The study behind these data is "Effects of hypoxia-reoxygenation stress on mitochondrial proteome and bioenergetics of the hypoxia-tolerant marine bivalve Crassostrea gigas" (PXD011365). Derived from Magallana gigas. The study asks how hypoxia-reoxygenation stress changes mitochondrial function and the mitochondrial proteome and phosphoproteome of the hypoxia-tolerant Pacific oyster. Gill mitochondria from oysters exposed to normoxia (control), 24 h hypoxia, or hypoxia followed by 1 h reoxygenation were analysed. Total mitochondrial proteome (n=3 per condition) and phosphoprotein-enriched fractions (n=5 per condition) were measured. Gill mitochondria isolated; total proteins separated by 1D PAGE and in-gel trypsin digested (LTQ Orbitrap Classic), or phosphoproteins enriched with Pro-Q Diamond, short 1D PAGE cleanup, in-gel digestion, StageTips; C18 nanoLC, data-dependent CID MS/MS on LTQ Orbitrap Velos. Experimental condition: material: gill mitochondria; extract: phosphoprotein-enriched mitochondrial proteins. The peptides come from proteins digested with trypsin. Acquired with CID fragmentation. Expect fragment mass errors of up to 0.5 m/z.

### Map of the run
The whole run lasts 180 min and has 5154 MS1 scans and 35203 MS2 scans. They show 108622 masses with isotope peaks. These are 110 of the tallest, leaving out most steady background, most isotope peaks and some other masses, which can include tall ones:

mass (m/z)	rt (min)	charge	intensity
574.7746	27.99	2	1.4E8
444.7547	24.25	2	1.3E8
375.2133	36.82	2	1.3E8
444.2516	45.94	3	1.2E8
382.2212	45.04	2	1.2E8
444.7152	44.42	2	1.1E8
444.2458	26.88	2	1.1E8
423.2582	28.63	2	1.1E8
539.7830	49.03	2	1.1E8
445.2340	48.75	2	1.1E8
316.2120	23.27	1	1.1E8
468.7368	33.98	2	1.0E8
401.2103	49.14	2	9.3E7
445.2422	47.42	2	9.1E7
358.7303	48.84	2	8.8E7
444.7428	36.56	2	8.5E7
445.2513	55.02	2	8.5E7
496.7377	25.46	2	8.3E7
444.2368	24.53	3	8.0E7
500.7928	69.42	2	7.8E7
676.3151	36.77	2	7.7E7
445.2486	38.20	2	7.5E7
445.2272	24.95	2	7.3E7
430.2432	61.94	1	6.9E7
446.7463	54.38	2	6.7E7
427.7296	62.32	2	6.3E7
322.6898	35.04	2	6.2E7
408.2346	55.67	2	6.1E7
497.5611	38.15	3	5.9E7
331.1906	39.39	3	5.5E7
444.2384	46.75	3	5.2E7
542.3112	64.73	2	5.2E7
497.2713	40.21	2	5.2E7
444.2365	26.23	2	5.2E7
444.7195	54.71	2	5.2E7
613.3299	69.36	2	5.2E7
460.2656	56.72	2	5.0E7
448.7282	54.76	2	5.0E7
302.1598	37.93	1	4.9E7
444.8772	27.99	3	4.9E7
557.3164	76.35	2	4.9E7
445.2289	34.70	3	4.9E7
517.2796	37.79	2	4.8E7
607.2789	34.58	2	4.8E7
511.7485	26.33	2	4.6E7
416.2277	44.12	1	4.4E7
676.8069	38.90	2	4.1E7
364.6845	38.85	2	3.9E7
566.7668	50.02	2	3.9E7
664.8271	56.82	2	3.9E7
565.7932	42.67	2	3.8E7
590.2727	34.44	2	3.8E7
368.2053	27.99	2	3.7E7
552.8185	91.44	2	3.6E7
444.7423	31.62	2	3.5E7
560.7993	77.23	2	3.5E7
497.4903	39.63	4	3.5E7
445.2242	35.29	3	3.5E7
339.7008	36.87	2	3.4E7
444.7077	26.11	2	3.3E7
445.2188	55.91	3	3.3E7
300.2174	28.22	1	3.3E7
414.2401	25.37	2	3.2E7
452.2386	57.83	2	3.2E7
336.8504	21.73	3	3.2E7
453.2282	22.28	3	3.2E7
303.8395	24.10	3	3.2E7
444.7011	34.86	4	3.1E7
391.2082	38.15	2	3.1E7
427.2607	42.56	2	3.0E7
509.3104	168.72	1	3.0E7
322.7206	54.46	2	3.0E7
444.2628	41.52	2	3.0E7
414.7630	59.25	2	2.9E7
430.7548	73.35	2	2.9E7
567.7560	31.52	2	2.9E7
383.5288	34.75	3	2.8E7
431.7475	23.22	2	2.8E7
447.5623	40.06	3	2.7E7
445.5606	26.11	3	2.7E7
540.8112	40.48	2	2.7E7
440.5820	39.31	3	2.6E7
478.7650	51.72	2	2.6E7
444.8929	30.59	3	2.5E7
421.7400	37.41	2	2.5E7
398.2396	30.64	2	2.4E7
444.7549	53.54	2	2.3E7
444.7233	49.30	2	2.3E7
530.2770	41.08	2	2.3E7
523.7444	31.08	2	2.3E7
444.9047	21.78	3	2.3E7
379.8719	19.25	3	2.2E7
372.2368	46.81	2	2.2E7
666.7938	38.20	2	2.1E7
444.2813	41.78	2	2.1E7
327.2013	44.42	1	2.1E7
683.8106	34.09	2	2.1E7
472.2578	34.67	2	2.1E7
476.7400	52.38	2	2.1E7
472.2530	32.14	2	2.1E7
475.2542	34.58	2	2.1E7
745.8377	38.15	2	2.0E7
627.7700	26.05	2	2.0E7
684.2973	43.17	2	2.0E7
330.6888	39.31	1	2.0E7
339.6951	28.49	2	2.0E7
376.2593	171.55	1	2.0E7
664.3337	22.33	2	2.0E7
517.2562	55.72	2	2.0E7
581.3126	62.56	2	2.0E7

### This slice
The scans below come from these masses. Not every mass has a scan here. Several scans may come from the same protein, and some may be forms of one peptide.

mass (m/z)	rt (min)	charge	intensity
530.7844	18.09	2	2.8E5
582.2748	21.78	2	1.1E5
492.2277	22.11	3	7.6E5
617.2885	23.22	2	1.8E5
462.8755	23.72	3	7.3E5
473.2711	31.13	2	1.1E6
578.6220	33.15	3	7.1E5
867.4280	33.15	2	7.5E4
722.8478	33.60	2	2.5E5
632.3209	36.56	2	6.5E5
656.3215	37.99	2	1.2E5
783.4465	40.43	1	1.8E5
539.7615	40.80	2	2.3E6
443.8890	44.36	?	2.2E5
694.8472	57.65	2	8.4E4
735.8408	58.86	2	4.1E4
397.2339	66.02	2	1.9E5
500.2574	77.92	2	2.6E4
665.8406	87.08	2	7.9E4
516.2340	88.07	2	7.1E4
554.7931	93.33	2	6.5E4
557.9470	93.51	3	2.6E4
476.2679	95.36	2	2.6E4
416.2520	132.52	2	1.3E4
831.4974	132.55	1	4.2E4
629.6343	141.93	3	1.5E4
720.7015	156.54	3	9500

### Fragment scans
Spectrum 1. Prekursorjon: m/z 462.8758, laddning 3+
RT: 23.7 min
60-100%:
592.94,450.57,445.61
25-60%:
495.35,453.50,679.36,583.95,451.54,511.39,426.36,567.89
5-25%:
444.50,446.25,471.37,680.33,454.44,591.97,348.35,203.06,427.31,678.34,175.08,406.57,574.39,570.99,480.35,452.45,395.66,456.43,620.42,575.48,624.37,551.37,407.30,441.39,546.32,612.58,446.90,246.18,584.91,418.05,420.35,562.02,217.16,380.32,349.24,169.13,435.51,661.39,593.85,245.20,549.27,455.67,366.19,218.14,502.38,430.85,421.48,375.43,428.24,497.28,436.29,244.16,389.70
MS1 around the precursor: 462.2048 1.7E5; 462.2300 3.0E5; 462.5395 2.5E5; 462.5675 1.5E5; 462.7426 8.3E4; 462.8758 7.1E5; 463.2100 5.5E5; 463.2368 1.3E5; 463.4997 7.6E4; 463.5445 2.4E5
Ion assignments: -
Best hit: not identified

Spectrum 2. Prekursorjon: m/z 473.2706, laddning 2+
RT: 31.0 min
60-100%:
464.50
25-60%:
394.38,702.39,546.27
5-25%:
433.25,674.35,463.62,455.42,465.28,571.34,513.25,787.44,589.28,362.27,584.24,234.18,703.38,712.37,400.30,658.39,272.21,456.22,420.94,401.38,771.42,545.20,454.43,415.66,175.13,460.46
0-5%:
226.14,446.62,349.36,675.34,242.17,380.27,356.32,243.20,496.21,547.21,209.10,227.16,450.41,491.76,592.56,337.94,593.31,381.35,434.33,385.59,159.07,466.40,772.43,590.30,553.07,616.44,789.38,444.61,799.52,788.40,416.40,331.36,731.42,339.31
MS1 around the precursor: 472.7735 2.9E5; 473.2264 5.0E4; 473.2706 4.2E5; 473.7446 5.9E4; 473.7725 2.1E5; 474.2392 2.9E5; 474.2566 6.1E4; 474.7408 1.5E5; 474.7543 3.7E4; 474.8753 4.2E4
Ion assignments: 234.18 = y(2) | 362.27 = y(3) | 433.25 = y(4) | 546.27 = y(5) | 674.35 = y(6) | 787.44 = y(7) | 394.38 = y(7)++ | 159.07 = b(2) | 272.21 = b(3) | 513.25 = b(5) | 584.24 = b(6) | 712.37 = b(7) | 799.52 = b(8) | 496.21 = b(5)-NH3 | 771.42 = a(8) | 464.50 = precursor-H2O++ | 434.33 = y(4) isotope | 547.21 = y(5) isotope | 675.34 = y(6) isotope | 788.40 = y(7) isotope
Best hit: SALQIAQSK (prob. 99%)

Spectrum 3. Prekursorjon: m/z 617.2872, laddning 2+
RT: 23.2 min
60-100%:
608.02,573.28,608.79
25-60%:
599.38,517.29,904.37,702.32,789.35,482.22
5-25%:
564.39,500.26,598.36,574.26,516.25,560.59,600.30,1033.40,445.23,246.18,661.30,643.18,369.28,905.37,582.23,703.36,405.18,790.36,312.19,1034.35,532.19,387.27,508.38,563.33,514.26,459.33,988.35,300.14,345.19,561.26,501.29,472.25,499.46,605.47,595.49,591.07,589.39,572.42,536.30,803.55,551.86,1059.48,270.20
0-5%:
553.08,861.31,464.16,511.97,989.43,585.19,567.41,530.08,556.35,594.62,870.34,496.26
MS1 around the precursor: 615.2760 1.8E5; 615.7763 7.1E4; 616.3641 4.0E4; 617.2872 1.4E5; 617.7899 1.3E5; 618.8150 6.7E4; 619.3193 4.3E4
Ion assignments: 246.18 = y(2) | 345.19 = y(3) | 459.33 = y(4) | 516.25 = y(5) | 573.28 = y(6) | 702.32 = y(7) | 789.35 = y(8) | 904.37 = y(9) | 1033.40 = y(10) | 517.29 = y(10)++ | 445.23 = b(4) | 532.19 = b(5) | 661.30 = b(6) | 988.35 = b(10) | 1059.48 = b(11) | 556.35 = y(6)-NH3 | 312.19 = b(3)-H2O | 514.26 = b(5)-H2O | 643.18 = b(6)-H2O | 861.31 = a(9) | 608.02 = precursor-H2O++ | 574.26 = y(6) isotope | 703.36 = y(7) isotope | 790.36 = y(8) isotope | 905.37 = y(9) isotope | 989.43 = b(10) isotope | 1034.35 = y(10) isotope
Best hit: LSEDSEGGNVAR (prob. 99%)

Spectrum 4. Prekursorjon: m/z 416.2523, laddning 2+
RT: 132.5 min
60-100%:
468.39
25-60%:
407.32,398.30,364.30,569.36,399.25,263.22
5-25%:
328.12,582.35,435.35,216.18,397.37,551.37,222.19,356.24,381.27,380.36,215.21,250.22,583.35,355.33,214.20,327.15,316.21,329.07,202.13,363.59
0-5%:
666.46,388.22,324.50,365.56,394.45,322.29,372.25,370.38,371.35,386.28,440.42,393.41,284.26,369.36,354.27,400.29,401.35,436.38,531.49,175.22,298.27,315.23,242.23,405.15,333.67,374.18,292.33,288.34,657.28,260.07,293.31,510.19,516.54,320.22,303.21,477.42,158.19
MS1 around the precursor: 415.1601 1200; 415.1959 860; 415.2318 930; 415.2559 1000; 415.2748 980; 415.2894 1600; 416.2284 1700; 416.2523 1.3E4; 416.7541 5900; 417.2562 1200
Ion assignments: 263.22 = y(2) | 364.30 = y(3) | 477.42 = y(4) | 242.23 = b(2) | 355.33 = b(3) | 468.39 = b(4) | 569.36 = b(5) | 666.46 = b(6) | 551.37 = b(5)-H2O | 214.20 = a(2) | 407.32 = precursor-H2O++
Best hit: LQLLTPF (prob. 90%)

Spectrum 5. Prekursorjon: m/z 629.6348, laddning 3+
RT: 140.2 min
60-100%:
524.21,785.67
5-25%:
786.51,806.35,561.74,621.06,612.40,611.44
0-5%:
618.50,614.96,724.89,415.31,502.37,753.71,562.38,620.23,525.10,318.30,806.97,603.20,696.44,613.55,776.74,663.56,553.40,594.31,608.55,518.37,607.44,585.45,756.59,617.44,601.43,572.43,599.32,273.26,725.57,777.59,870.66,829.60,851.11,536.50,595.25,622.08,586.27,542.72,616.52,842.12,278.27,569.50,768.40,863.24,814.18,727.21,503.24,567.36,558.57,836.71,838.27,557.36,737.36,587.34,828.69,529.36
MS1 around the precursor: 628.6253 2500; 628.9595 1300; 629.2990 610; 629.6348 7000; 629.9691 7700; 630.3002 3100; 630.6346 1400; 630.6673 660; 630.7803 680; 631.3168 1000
Ion assignments: 502.37 = y(4) | 562.38 = y(9)++ | 503.24 = y(4) isotope
Best hit: MEPYGGEHQVPC(+57.02)IKNK (prob. 35%)

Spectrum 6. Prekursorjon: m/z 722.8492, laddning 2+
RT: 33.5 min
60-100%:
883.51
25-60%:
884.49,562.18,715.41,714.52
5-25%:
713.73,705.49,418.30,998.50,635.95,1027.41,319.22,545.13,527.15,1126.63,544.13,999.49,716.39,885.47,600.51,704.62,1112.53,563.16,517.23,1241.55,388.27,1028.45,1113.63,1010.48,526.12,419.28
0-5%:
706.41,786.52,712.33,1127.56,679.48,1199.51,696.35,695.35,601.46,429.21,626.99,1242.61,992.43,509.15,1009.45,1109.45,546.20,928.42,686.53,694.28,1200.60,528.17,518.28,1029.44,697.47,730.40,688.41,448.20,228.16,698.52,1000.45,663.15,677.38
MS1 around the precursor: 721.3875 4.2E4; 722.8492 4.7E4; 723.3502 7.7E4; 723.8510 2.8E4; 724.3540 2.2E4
Ion assignments: 319.22 = y(3) | 418.30 = y(4) | 517.23 = y(5) | 715.41 = y(7) | 786.52 = y(8) | 883.51 = y(9) | 998.50 = y(10) | 1112.53 = y(11) | 1199.51 = y(12) | 600.51 = y(12)++ | 635.95 = y(13)++ | 679.48 = y(14)++ | 562.18 = b(6) | 730.40 = b(8) | 928.42 = b(10) | 1027.41 = b(11) | 1126.63 = b(12) | 1241.55 = b(13) | 228.16 = b(3)-H2O | 429.21 = b(5)-H2O | 544.13 = b(6)-H2O | 545.13 = b(6)-NH3 | 712.33 = b(8)-H2O | 1009.45 = b(11)-H2O | 1010.48 = b(11)-NH3 | 1109.45 = b(12)-NH3 | 713.73 = precursor-H2O++ | 518.28 = y(5) isotope | 546.20 = b(6)-NH3 isotope | 563.16 = b(6) isotope | 716.39 = y(7) isotope | 884.49 = y(9) isotope | 999.49 = y(10) isotope | 1028.45 = b(11) isotope | 1113.63 = y(11) isotope | 1127.56 = b(12) isotope | 1200.60 = y(12) isotope | 1242.61 = b(13) isotope
Best hit: SSASNDPAPTVVDGK (prob. 99%)

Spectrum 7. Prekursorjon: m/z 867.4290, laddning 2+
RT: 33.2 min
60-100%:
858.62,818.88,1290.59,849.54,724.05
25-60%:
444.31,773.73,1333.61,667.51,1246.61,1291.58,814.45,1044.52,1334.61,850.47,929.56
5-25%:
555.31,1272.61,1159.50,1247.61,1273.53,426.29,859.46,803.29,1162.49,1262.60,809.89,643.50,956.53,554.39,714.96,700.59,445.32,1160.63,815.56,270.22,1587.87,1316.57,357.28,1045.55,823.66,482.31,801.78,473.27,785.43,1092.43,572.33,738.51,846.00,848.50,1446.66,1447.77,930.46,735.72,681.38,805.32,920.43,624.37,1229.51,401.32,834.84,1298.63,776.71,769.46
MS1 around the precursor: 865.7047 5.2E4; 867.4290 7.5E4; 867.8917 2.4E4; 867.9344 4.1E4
Ion assignments: 444.31 = y(4) | 572.33 = y(5) | 700.59 = y(6) | 814.45 = y(7) | 929.56 = y(8) | 1044.52 = y(9) | 1159.50 = y(10) | 1246.61 = y(11) | 1333.61 = y(12) | 667.51 = y(12)++ | 1446.66 = y(13) | 724.05 = y(13)++ | 773.73 = y(14)++ | 401.32 = b(4) | 805.32 = b(8) | 920.43 = b(9) | 1162.49 = b(11) | 1290.59 = b(12) | 1587.87 = b(15) | 426.29 = y(4)-H2O | 554.39 = y(5)-H2O | 555.31 = y(5)-NH3 | 1229.51 = y(11)-NH3 | 1316.57 = y(12)-NH3 | 714.96 = y(13)-H2O++ | 270.22 = b(3)-H2O | 1272.61 = b(12)-H2O | 1262.60 = a(12) | 858.62 = precursor-H2O++ | 445.32 = y(4) isotope | 815.56 = y(7) isotope | 930.46 = y(8) isotope | 1045.55 = y(9) isotope | 1160.63 = y(10) isotope | 1247.61 = y(11) isotope | 1291.58 = b(12) isotope | 1334.61 = y(12) isotope | 1447.77 = y(13) isotope
Best hit: STVLSSN(+0.98)DDNKQPTVK (prob. 95%)

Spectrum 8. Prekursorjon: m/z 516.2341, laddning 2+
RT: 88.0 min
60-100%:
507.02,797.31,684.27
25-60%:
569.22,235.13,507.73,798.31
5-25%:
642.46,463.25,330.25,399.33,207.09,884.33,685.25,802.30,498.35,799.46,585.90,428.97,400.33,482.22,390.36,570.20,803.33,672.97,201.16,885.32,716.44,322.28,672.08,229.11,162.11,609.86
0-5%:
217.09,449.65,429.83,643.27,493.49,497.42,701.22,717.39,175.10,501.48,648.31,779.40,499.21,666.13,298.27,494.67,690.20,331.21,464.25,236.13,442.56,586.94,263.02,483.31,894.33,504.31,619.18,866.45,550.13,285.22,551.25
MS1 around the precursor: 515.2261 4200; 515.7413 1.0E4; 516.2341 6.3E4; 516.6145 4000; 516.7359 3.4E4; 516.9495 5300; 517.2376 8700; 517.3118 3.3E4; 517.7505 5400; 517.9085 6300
Ion assignments: 175.10 = y(1) | 322.28 = y(2) | 482.22 = y(3) | 569.22 = y(4) | 684.27 = y(5) | 797.31 = y(6) | 399.33 = y(6)++ | 884.33 = y(7) | 235.13 = b(2) | 463.25 = b(4) | 779.40 = y(6)-H2O | 390.36 = y(6)-H2O++ | 866.45 = y(7)-H2O | 217.09 = b(2)-H2O | 330.25 = b(3)-H2O | 207.09 = a(2) | 507.02 = precursor-H2O++ | 483.31 = y(3) isotope | 570.20 = y(4) isotope | 685.25 = y(5) isotope | 798.31 = y(6) isotope | 885.32 = y(7) isotope
Best hit: FSLDSC(+57.02)FR (prob. 99%)

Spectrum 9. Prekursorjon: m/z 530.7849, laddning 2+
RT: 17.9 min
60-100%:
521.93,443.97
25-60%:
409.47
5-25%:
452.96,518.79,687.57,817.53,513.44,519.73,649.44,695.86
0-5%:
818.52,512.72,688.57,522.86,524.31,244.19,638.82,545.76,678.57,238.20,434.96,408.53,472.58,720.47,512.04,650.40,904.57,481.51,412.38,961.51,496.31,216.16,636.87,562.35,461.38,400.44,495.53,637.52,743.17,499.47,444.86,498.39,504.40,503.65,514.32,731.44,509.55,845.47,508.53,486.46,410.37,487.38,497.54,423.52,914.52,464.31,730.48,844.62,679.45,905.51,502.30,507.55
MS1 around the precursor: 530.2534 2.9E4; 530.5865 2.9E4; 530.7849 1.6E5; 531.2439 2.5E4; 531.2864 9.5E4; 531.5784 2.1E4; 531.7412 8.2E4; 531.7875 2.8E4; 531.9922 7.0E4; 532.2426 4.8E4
Ion assignments: 649.44 = y(6) | 720.47 = y(7) | 817.53 = y(8) | 409.47 = y(8)++ | 904.57 = y(9) | 452.96 = y(9)++ | 961.51 = y(10) | 244.19 = b(3) | 412.38 = b(5) | 687.57 = b(8) | 443.97 = y(9)-H2O++ | 521.93 = precursor-H2O++ | 650.40 = y(6) isotope | 688.57 = b(8) isotope | 818.52 = y(8) isotope | 905.51 = y(9) isotope
Best hit: VGSPASTSNIK (prob. 99%)

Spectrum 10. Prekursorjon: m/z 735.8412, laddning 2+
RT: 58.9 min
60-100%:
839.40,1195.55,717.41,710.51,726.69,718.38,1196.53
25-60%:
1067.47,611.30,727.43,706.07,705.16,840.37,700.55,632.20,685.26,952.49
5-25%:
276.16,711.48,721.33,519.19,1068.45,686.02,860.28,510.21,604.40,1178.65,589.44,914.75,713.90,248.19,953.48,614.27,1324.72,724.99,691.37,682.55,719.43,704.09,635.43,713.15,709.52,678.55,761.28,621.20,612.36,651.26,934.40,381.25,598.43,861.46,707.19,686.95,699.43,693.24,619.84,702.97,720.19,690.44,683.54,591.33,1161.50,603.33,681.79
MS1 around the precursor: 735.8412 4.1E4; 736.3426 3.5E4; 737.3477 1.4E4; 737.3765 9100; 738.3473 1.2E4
Ion assignments: 381.25 = y(3) | 510.21 = y(4) | 611.30 = y(5) | 710.51 = y(6) | 839.40 = y(7) | 952.49 = y(8) | 1067.47 = y(9) | 1195.55 = y(10) | 598.43 = y(10)++ | 685.26 = y(11)++ | 276.16 = b(2) | 519.19 = b(4) | 632.20 = b(5) | 761.28 = b(6) | 860.28 = b(7) | 1161.50 = b(10) | 614.27 = b(5)-H2O | 248.19 = a(2) | 726.69 = precursor-H2O++ | 612.36 = y(5) isotope | 711.48 = y(6) isotope | 840.37 = y(7) isotope | 861.46 = b(7) isotope | 953.48 = y(8) isotope | 1068.45 = y(9) isotope | 1196.53 = y(10) isotope
Best hit: TC(+71.04)QDIEVTEAYK (prob. 90%)

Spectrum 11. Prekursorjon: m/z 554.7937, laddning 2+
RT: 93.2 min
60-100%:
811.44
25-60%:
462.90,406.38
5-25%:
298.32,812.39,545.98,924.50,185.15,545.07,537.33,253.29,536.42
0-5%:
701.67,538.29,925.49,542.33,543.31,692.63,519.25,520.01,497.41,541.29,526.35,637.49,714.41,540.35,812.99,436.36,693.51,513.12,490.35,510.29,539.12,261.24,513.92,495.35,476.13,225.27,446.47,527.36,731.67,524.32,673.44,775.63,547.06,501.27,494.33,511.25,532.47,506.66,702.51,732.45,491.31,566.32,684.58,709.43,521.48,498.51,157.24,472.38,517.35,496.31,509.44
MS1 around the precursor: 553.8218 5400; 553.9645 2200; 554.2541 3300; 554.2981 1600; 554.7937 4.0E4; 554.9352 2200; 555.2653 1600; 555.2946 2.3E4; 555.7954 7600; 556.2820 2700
Ion assignments: 811.44 = y(6) | 406.38 = y(6)++ | 924.50 = y(7) | 462.90 = y(7)++ | 519.25 = y(8)++ | 185.15 = b(2) | 298.32 = b(3) | 545.98 = precursor-H2O++ | 812.39 = y(6) isotope | 925.49 = y(7) isotope
Best hit: AILPYDFNR (prob. 99%)

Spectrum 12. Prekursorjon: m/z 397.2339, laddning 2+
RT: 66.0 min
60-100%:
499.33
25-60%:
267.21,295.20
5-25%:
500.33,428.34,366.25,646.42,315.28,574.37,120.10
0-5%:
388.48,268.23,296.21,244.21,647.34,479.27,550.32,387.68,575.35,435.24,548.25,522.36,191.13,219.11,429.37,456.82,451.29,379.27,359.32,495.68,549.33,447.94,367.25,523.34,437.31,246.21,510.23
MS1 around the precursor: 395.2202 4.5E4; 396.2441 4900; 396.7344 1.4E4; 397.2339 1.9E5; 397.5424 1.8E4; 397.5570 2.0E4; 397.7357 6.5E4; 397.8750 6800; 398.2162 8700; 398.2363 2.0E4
Ion assignments: 244.21 = y(2) | 315.28 = y(3) | 428.34 = y(4) | 499.33 = y(5) | 646.42 = y(6) | 295.20 = b(2) | 366.25 = b(3) | 479.27 = b(4) | 550.32 = b(5) | 647.34 = b(6) | 267.21 = a(2) | 522.36 = a(5) | 367.25 = b(3) isotope | 429.37 = y(4) isotope | 500.33 = y(5) isotope
Best hit: FFAIAPK (prob. 99%)

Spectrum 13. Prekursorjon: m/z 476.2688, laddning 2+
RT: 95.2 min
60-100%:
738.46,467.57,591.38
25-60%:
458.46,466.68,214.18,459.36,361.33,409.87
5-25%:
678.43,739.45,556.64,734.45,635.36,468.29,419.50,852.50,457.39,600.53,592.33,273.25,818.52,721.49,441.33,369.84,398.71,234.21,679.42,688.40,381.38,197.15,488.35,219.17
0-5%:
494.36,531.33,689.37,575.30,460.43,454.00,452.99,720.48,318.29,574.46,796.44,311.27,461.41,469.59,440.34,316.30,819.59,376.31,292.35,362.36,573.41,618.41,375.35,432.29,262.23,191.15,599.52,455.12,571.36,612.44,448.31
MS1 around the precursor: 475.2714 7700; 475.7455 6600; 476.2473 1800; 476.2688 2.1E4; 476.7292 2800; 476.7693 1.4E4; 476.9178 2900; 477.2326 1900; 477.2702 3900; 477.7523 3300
Ion assignments: 234.21 = y(2) | 381.38 = y(3) | 494.36 = y(4) | 591.38 = y(5) | 738.46 = y(6) | 852.50 = y(7) | 214.18 = b(2) | 361.33 = b(3) | 458.46 = b(4) | 571.36 = b(5) | 573.41 = y(5)-H2O | 574.46 = y(5)-NH3 | 720.48 = y(6)-H2O | 721.49 = y(6)-NH3 | 197.15 = b(2)-NH3 | 440.34 = b(4)-H2O | 441.33 = b(4)-NH3 | 467.57 = precursor-H2O++ | 362.36 = b(3) isotope | 592.33 = y(5) isotope | 739.45 = y(6) isotope
Best hit: VNFPIFSK (prob. 99%)

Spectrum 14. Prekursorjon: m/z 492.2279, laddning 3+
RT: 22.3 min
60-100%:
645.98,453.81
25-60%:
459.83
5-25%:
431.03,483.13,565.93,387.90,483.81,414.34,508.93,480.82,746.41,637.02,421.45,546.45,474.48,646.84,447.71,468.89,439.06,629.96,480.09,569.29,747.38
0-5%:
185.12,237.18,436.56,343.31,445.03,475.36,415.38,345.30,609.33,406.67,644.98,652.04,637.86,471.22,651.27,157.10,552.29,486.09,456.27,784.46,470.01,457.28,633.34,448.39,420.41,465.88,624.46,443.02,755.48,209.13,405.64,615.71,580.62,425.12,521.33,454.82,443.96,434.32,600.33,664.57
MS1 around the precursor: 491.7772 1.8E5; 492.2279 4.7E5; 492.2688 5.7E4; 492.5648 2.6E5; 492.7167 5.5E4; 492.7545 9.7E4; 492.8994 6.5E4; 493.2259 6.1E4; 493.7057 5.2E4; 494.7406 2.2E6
Ion assignments: -
Best hit: none found

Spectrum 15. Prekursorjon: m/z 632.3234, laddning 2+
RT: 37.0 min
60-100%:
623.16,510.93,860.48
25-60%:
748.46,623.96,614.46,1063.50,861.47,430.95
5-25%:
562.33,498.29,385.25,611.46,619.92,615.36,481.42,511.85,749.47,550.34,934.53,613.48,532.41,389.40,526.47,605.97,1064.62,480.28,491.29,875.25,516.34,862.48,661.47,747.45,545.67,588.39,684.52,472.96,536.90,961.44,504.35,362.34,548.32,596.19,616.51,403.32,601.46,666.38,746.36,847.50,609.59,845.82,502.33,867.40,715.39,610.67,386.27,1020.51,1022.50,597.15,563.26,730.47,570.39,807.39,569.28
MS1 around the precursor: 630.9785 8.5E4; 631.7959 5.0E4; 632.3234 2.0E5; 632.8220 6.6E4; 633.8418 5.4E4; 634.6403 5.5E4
Ion assignments: 362.34 = y(4) | 491.29 = y(5) | 562.33 = y(6) | 661.47 = y(7) | 748.46 = y(8) | 847.50 = y(9) | 934.53 = y(10) | 1063.50 = y(11) | 532.41 = y(11)++ | 516.34 = b(5) | 730.47 = y(8)-H2O | 498.29 = b(5)-H2O | 684.52 = b(7)-H2O | 623.16 = precursor-H2O++ | 563.26 = y(6) isotope | 749.47 = y(8) isotope | 1064.62 = y(11) isotope
Best hit: TVESVSVAEGTGK (prob. 99%)

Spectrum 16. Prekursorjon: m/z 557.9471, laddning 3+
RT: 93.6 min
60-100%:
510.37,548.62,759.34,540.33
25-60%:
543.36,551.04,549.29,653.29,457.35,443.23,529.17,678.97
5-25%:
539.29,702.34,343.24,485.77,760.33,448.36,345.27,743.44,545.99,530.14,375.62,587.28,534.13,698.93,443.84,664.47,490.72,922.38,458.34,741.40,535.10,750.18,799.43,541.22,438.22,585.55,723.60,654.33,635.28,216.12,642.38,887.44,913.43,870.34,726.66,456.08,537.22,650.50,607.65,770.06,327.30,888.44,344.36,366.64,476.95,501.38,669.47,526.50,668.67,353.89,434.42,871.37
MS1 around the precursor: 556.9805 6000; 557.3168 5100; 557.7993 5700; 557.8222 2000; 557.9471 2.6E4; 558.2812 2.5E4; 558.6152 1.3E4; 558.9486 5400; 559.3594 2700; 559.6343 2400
Ion assignments: 345.27 = y(3) | 587.28 = y(5) | 702.34 = y(6) | 759.34 = y(7) | 922.38 = y(8) | 510.37 = y(9)++ | 698.93 = y(12)++ | 653.29 = b(5) | 375.62 = b(6)++ | 913.43 = b(7) | 457.35 = b(7)++ | 485.77 = b(8)++ | 543.36 = b(9)++ | 607.65 = b(10)++ | 664.47 = b(11)++ | 501.38 = y(9)-H2O++ | 635.28 = b(5)-H2O | 448.36 = b(7)-H2O++ | 654.33 = b(5) isotope | 760.33 = y(7) isotope
Best hit: FKFETPYGDELPTK (prob. 99%)

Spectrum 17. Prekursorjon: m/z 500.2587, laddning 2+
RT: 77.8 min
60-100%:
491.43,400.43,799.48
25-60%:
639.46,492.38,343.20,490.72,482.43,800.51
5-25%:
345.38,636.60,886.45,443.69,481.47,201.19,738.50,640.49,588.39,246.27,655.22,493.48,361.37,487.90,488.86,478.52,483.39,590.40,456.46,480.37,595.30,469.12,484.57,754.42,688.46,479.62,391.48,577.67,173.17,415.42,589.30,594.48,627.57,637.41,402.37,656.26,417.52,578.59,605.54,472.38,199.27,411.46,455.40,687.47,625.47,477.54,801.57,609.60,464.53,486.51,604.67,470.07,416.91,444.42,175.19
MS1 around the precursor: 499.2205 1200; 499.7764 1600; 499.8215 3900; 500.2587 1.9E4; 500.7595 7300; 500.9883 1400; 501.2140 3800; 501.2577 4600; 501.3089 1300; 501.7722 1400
Ion assignments: 175.19 = y(1) | 246.27 = y(2) | 345.38 = y(3) | 492.38 = y(4) | 639.46 = y(5) | 799.48 = y(6) | 400.43 = y(6)++ | 886.45 = y(7) | 201.19 = b(2) | 361.37 = b(3) | 655.22 = b(5) | 754.42 = b(6) | 343.20 = b(3)-H2O | 173.17 = a(2) | 491.43 = precursor-H2O++ | 493.48 = y(4) isotope | 640.49 = y(5) isotope | 800.51 = y(6) isotope
Best hit: LSC(+57.02)FFVAR (prob. 99%)

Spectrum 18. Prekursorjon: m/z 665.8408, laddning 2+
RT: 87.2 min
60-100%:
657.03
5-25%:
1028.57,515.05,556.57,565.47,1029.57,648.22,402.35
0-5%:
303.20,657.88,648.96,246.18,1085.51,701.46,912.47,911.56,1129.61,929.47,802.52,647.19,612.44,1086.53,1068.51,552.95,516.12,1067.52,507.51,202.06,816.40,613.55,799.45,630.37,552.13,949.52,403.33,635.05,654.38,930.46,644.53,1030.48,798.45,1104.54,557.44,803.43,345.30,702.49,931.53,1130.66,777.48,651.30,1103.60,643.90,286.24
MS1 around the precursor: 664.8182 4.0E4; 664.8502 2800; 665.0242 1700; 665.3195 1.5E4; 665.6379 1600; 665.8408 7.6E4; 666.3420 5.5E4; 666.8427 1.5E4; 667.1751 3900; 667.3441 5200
Ion assignments: 246.18 = y(2) | 345.30 = y(3) | 402.35 = y(4) | 701.46 = y(6) | 802.52 = y(7) | 1028.57 = y(9) | 515.05 = y(9)++ | 1129.61 = y(10) | 565.47 = y(10)++ | 303.20 = b(3) | 816.40 = b(7) | 929.47 = b(8) | 1085.51 = b(10) | 556.57 = y(10)-H2O++ | 911.56 = b(8)-H2O | 912.47 = b(8)-NH3 | 1068.51 = b(10)-NH3 | 657.03 = precursor-H2O++ | 403.33 = y(4) isotope | 702.49 = y(6) isotope | 803.43 = y(7) isotope | 930.46 = b(8) isotope | 1029.57 = y(9) isotope | 1086.53 = b(10) isotope | 1130.66 = y(10) isotope
Best hit: SNTPETWLGVAR (prob. 99%)

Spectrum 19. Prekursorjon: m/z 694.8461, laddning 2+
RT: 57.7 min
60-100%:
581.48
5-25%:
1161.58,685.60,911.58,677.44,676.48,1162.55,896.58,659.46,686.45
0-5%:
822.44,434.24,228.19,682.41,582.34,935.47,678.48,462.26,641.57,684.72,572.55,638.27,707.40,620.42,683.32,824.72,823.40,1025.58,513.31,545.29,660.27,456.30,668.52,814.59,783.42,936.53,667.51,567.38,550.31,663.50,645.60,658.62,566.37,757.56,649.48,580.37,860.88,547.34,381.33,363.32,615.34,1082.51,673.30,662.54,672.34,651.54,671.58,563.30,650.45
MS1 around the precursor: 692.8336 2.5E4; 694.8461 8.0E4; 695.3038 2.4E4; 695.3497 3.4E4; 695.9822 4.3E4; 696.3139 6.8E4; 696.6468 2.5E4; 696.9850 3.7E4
Ion assignments: 434.24 = y(4) | 707.40 = y(7) | 822.44 = y(8) | 935.47 = y(9) | 1161.58 = y(11) | 581.48 = y(11)++ | 638.27 = y(12)++ | 228.19 = b(2) | 682.41 = b(6) | 685.60 = precursor-H2O++ | 823.40 = y(8) isotope | 936.53 = y(9) isotope | 1162.55 = y(11) isotope
Best hit: LNPELDSSVTEGK (prob. 99%)

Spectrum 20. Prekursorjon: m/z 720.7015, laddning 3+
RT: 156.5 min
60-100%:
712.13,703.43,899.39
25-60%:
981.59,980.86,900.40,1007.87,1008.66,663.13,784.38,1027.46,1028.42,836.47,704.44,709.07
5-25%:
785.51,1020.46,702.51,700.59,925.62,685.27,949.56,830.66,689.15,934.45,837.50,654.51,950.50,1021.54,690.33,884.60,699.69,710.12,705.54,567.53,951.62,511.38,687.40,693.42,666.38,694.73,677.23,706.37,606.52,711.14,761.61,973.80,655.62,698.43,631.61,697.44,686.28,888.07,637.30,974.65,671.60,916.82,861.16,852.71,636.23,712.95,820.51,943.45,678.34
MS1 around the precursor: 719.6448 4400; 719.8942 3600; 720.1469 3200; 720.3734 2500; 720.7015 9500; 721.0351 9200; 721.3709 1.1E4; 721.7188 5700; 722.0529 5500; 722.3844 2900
Ion assignments: 687.40 = y(5) | 784.38 = y(6) | 899.39 = y(7) | 1027.46 = y(8) | 606.52 = y(10)++ | 663.13 = y(11)++ | 925.62 = y(16)++ | 636.23 = b(5) | 836.47 = b(7) | 949.56 = b(8) | 1020.46 = b(9) | 567.53 = b(10)++ | 1007.87 = b(17)++ | 900.40 = y(7) isotope
Best hit: FYDPLSLIALQDPETYFK (prob. 99%)

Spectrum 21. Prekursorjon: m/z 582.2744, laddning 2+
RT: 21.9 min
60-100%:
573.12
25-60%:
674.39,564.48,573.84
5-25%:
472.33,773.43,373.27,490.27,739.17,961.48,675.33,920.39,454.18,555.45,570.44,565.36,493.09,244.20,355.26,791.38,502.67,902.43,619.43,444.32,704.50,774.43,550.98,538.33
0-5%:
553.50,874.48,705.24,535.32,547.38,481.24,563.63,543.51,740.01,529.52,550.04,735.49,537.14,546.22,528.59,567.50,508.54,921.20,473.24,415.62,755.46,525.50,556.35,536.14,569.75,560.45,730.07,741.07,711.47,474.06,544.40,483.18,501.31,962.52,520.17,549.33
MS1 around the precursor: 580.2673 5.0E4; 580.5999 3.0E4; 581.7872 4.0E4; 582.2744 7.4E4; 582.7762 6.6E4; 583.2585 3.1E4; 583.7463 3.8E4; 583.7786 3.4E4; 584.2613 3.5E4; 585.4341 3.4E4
Ion assignments: 244.20 = y(2) | 373.27 = y(3) | 444.32 = y(4) | 674.39 = y(6) | 773.43 = y(7) | 874.48 = y(8) | 961.48 = y(9) | 490.27 = b(5) | 791.38 = b(8) | 920.39 = b(9) | 355.26 = y(3)-H2O | 755.46 = y(7)-H2O | 902.43 = b(9)-H2O | 472.33 = b(5)-H2O or y(9)-H2O++ | 675.33 = y(6) isotope | 774.43 = y(7) isotope | 921.20 = b(9) isotope | 962.52 = y(9) isotope
Best hit: SDSTVTEAEPK (prob. 99%)

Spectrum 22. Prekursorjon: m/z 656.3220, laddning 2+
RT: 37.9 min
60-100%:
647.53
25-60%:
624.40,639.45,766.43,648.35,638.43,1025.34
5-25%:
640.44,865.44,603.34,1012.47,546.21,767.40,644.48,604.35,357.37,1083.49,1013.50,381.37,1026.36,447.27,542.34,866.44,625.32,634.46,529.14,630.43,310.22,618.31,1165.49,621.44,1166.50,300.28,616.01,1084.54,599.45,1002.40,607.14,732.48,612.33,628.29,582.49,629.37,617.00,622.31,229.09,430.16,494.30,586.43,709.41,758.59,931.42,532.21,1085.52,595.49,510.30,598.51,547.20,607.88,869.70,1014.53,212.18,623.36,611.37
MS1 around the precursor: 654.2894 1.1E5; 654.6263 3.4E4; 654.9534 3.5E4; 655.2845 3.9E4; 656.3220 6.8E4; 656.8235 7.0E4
Ion assignments: 310.22 = y(2) | 381.37 = y(3) | 494.30 = y(4) | 709.41 = y(6) | 766.43 = y(7) | 865.44 = y(8) | 1012.47 = y(9) | 1083.49 = y(10) | 542.34 = y(10)++ | 599.45 = y(11)++ | 229.09 = b(2) | 300.28 = b(3) | 447.27 = b(4) | 546.21 = b(5) | 603.34 = b(6) | 931.42 = b(9) | 1002.40 = b(10) | 1165.49 = b(11) | 212.18 = b(2)-NH3 | 430.16 = b(4)-NH3 | 529.14 = b(5)-NH3 | 647.53 = precursor-H2O++ | 547.20 = b(5) isotope | 767.40 = y(7) isotope | 866.44 = y(8) isotope | 1013.50 = y(9) isotope | 1084.54 = y(10) isotope | 1166.50 = b(11) isotope
Best hit: NNAM(+15.99)VGSQIAYK (prob. 99%)

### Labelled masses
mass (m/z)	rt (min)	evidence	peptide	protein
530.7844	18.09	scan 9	VGSPASTSNIK	Uncharacterized protein (A0A8W8LD80)
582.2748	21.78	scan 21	SDSTVTEAEPK	PDZ domain-containing protein (A0A8W8IEU5)
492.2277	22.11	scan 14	unknown	-
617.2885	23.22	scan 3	LSEDSEGGNVAR	PDZ domain-containing protein (A0A8W8IEU5)
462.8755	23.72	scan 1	unknown	-
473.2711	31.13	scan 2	SALQIAQSK	Carbohydrate kinase PfkB domain-containing protein (A0A8W8N1T1)
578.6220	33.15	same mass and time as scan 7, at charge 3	STVLSSN(+0.98)DDNKQPTVK	WSC domain-containing protein (A0A8W8MIC1)
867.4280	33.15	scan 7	STVLSSN(+0.98)DDNKQPTVK	WSC domain-containing protein (A0A8W8MIC1)
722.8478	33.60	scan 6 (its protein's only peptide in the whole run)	SSASNDPAPTVVDGK	Laccase-6 (K1PU89) (rests on one peptide)
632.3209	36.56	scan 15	TVESVSVAEGTGK	Macrophage mannose receptor 1 (A0A8W8K803)
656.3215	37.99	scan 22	NNAM(+15.99)VGSQIAYK	Carbohydrate kinase PfkB domain-containing protein (A0A8W8N1T1)
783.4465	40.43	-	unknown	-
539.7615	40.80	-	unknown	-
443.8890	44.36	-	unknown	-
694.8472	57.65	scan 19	LNPELDSSVTEGK	PDZ domain-containing protein (A0A8W8IEU5)
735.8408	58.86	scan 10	TC(+71.04)QDIEVTEAYK	Chitin-binding type-4 domain-containing protein (A0A8W8IQ91)
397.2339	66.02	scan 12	FFAIAPK	Protein arginine methyltransferase NDUFAF7 (K1R8E9)
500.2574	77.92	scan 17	LSC(+57.02)FFVAR	Macrophage mannose receptor 1 (A0A8W8K803)
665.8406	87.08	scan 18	SNTPETWLGVAR	WSC domain-containing protein (A0A8W8MIC1)
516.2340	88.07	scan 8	FSLDSC(+57.02)FR	Uncharacterized protein (A0A8W8LD80)
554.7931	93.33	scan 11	AILPYDFNR	Deleted in malignant brain tumors 1 protein (A0A8W8NNA0)
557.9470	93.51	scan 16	FKFETPYGDELPTK	Aconitate hydratase, mitochondrial (K1QMY1)
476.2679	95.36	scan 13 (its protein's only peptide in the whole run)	VNFPIFSK	Glutathione peroxidase (A0A8W8KDI2) (rests on one peptide)
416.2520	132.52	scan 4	LQLLTPF	Aconitate hydratase, mitochondrial (K1QMY1)
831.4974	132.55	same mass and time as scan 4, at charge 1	LQLLTPF	Aconitate hydratase, mitochondrial (K1QMY1)
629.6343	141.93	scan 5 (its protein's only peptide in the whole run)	MEPYGGEHQVPC(+57.02)IKNK (only a guess)	Uncharacterized protein (K1PY95), if the peptide is right (rests on one peptide)
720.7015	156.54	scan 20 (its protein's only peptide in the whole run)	FYDPLSLIALQDPETYFK	Large ribosomal subunit protein uL15m (A0A8W8NXE1) (rests on one peptide)

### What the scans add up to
- Scans 2 and 22: 2 peptides of Carbohydrate kinase PfkB domain-containing protein (A0A8W8N1T1, Magallana gigas). These scans cover residues 217-228 and 400-408 of its 612 residues.
- Scans 3, 19 and 21: 3 peptides of PDZ domain-containing protein (A0A8W8IEU5, Magallana gigas). These scans cover residues 414-426, 437-447 and 709-720 of its 899 residues.
- Scans 4 and 16: 2 peptides of Aconitate hydratase, mitochondrial (CGI_10020381, K1QMY1, Magallana gigas). These scans cover residues 523-536 and 566-572 of its 783 residues.
- Scans 7 and 18: 2 peptides of WSC domain-containing protein (A0A8W8MIC1, Magallana gigas). These scans cover residues 252-263 and 487-502 of its 599 residues.
- Scans 8 and 9: 2 peptides of Uncharacterized protein (A0A8W8LD80, Magallana gigas). These scans cover residues 3-10 and 38-48 of its 143 residues.
- Scans 15 and 17: 2 peptides of Macrophage mannose receptor 1 (A0A8W8K803, Magallana gigas). These scans cover residues 672-679 and 1879-1891 of its 1894 residues.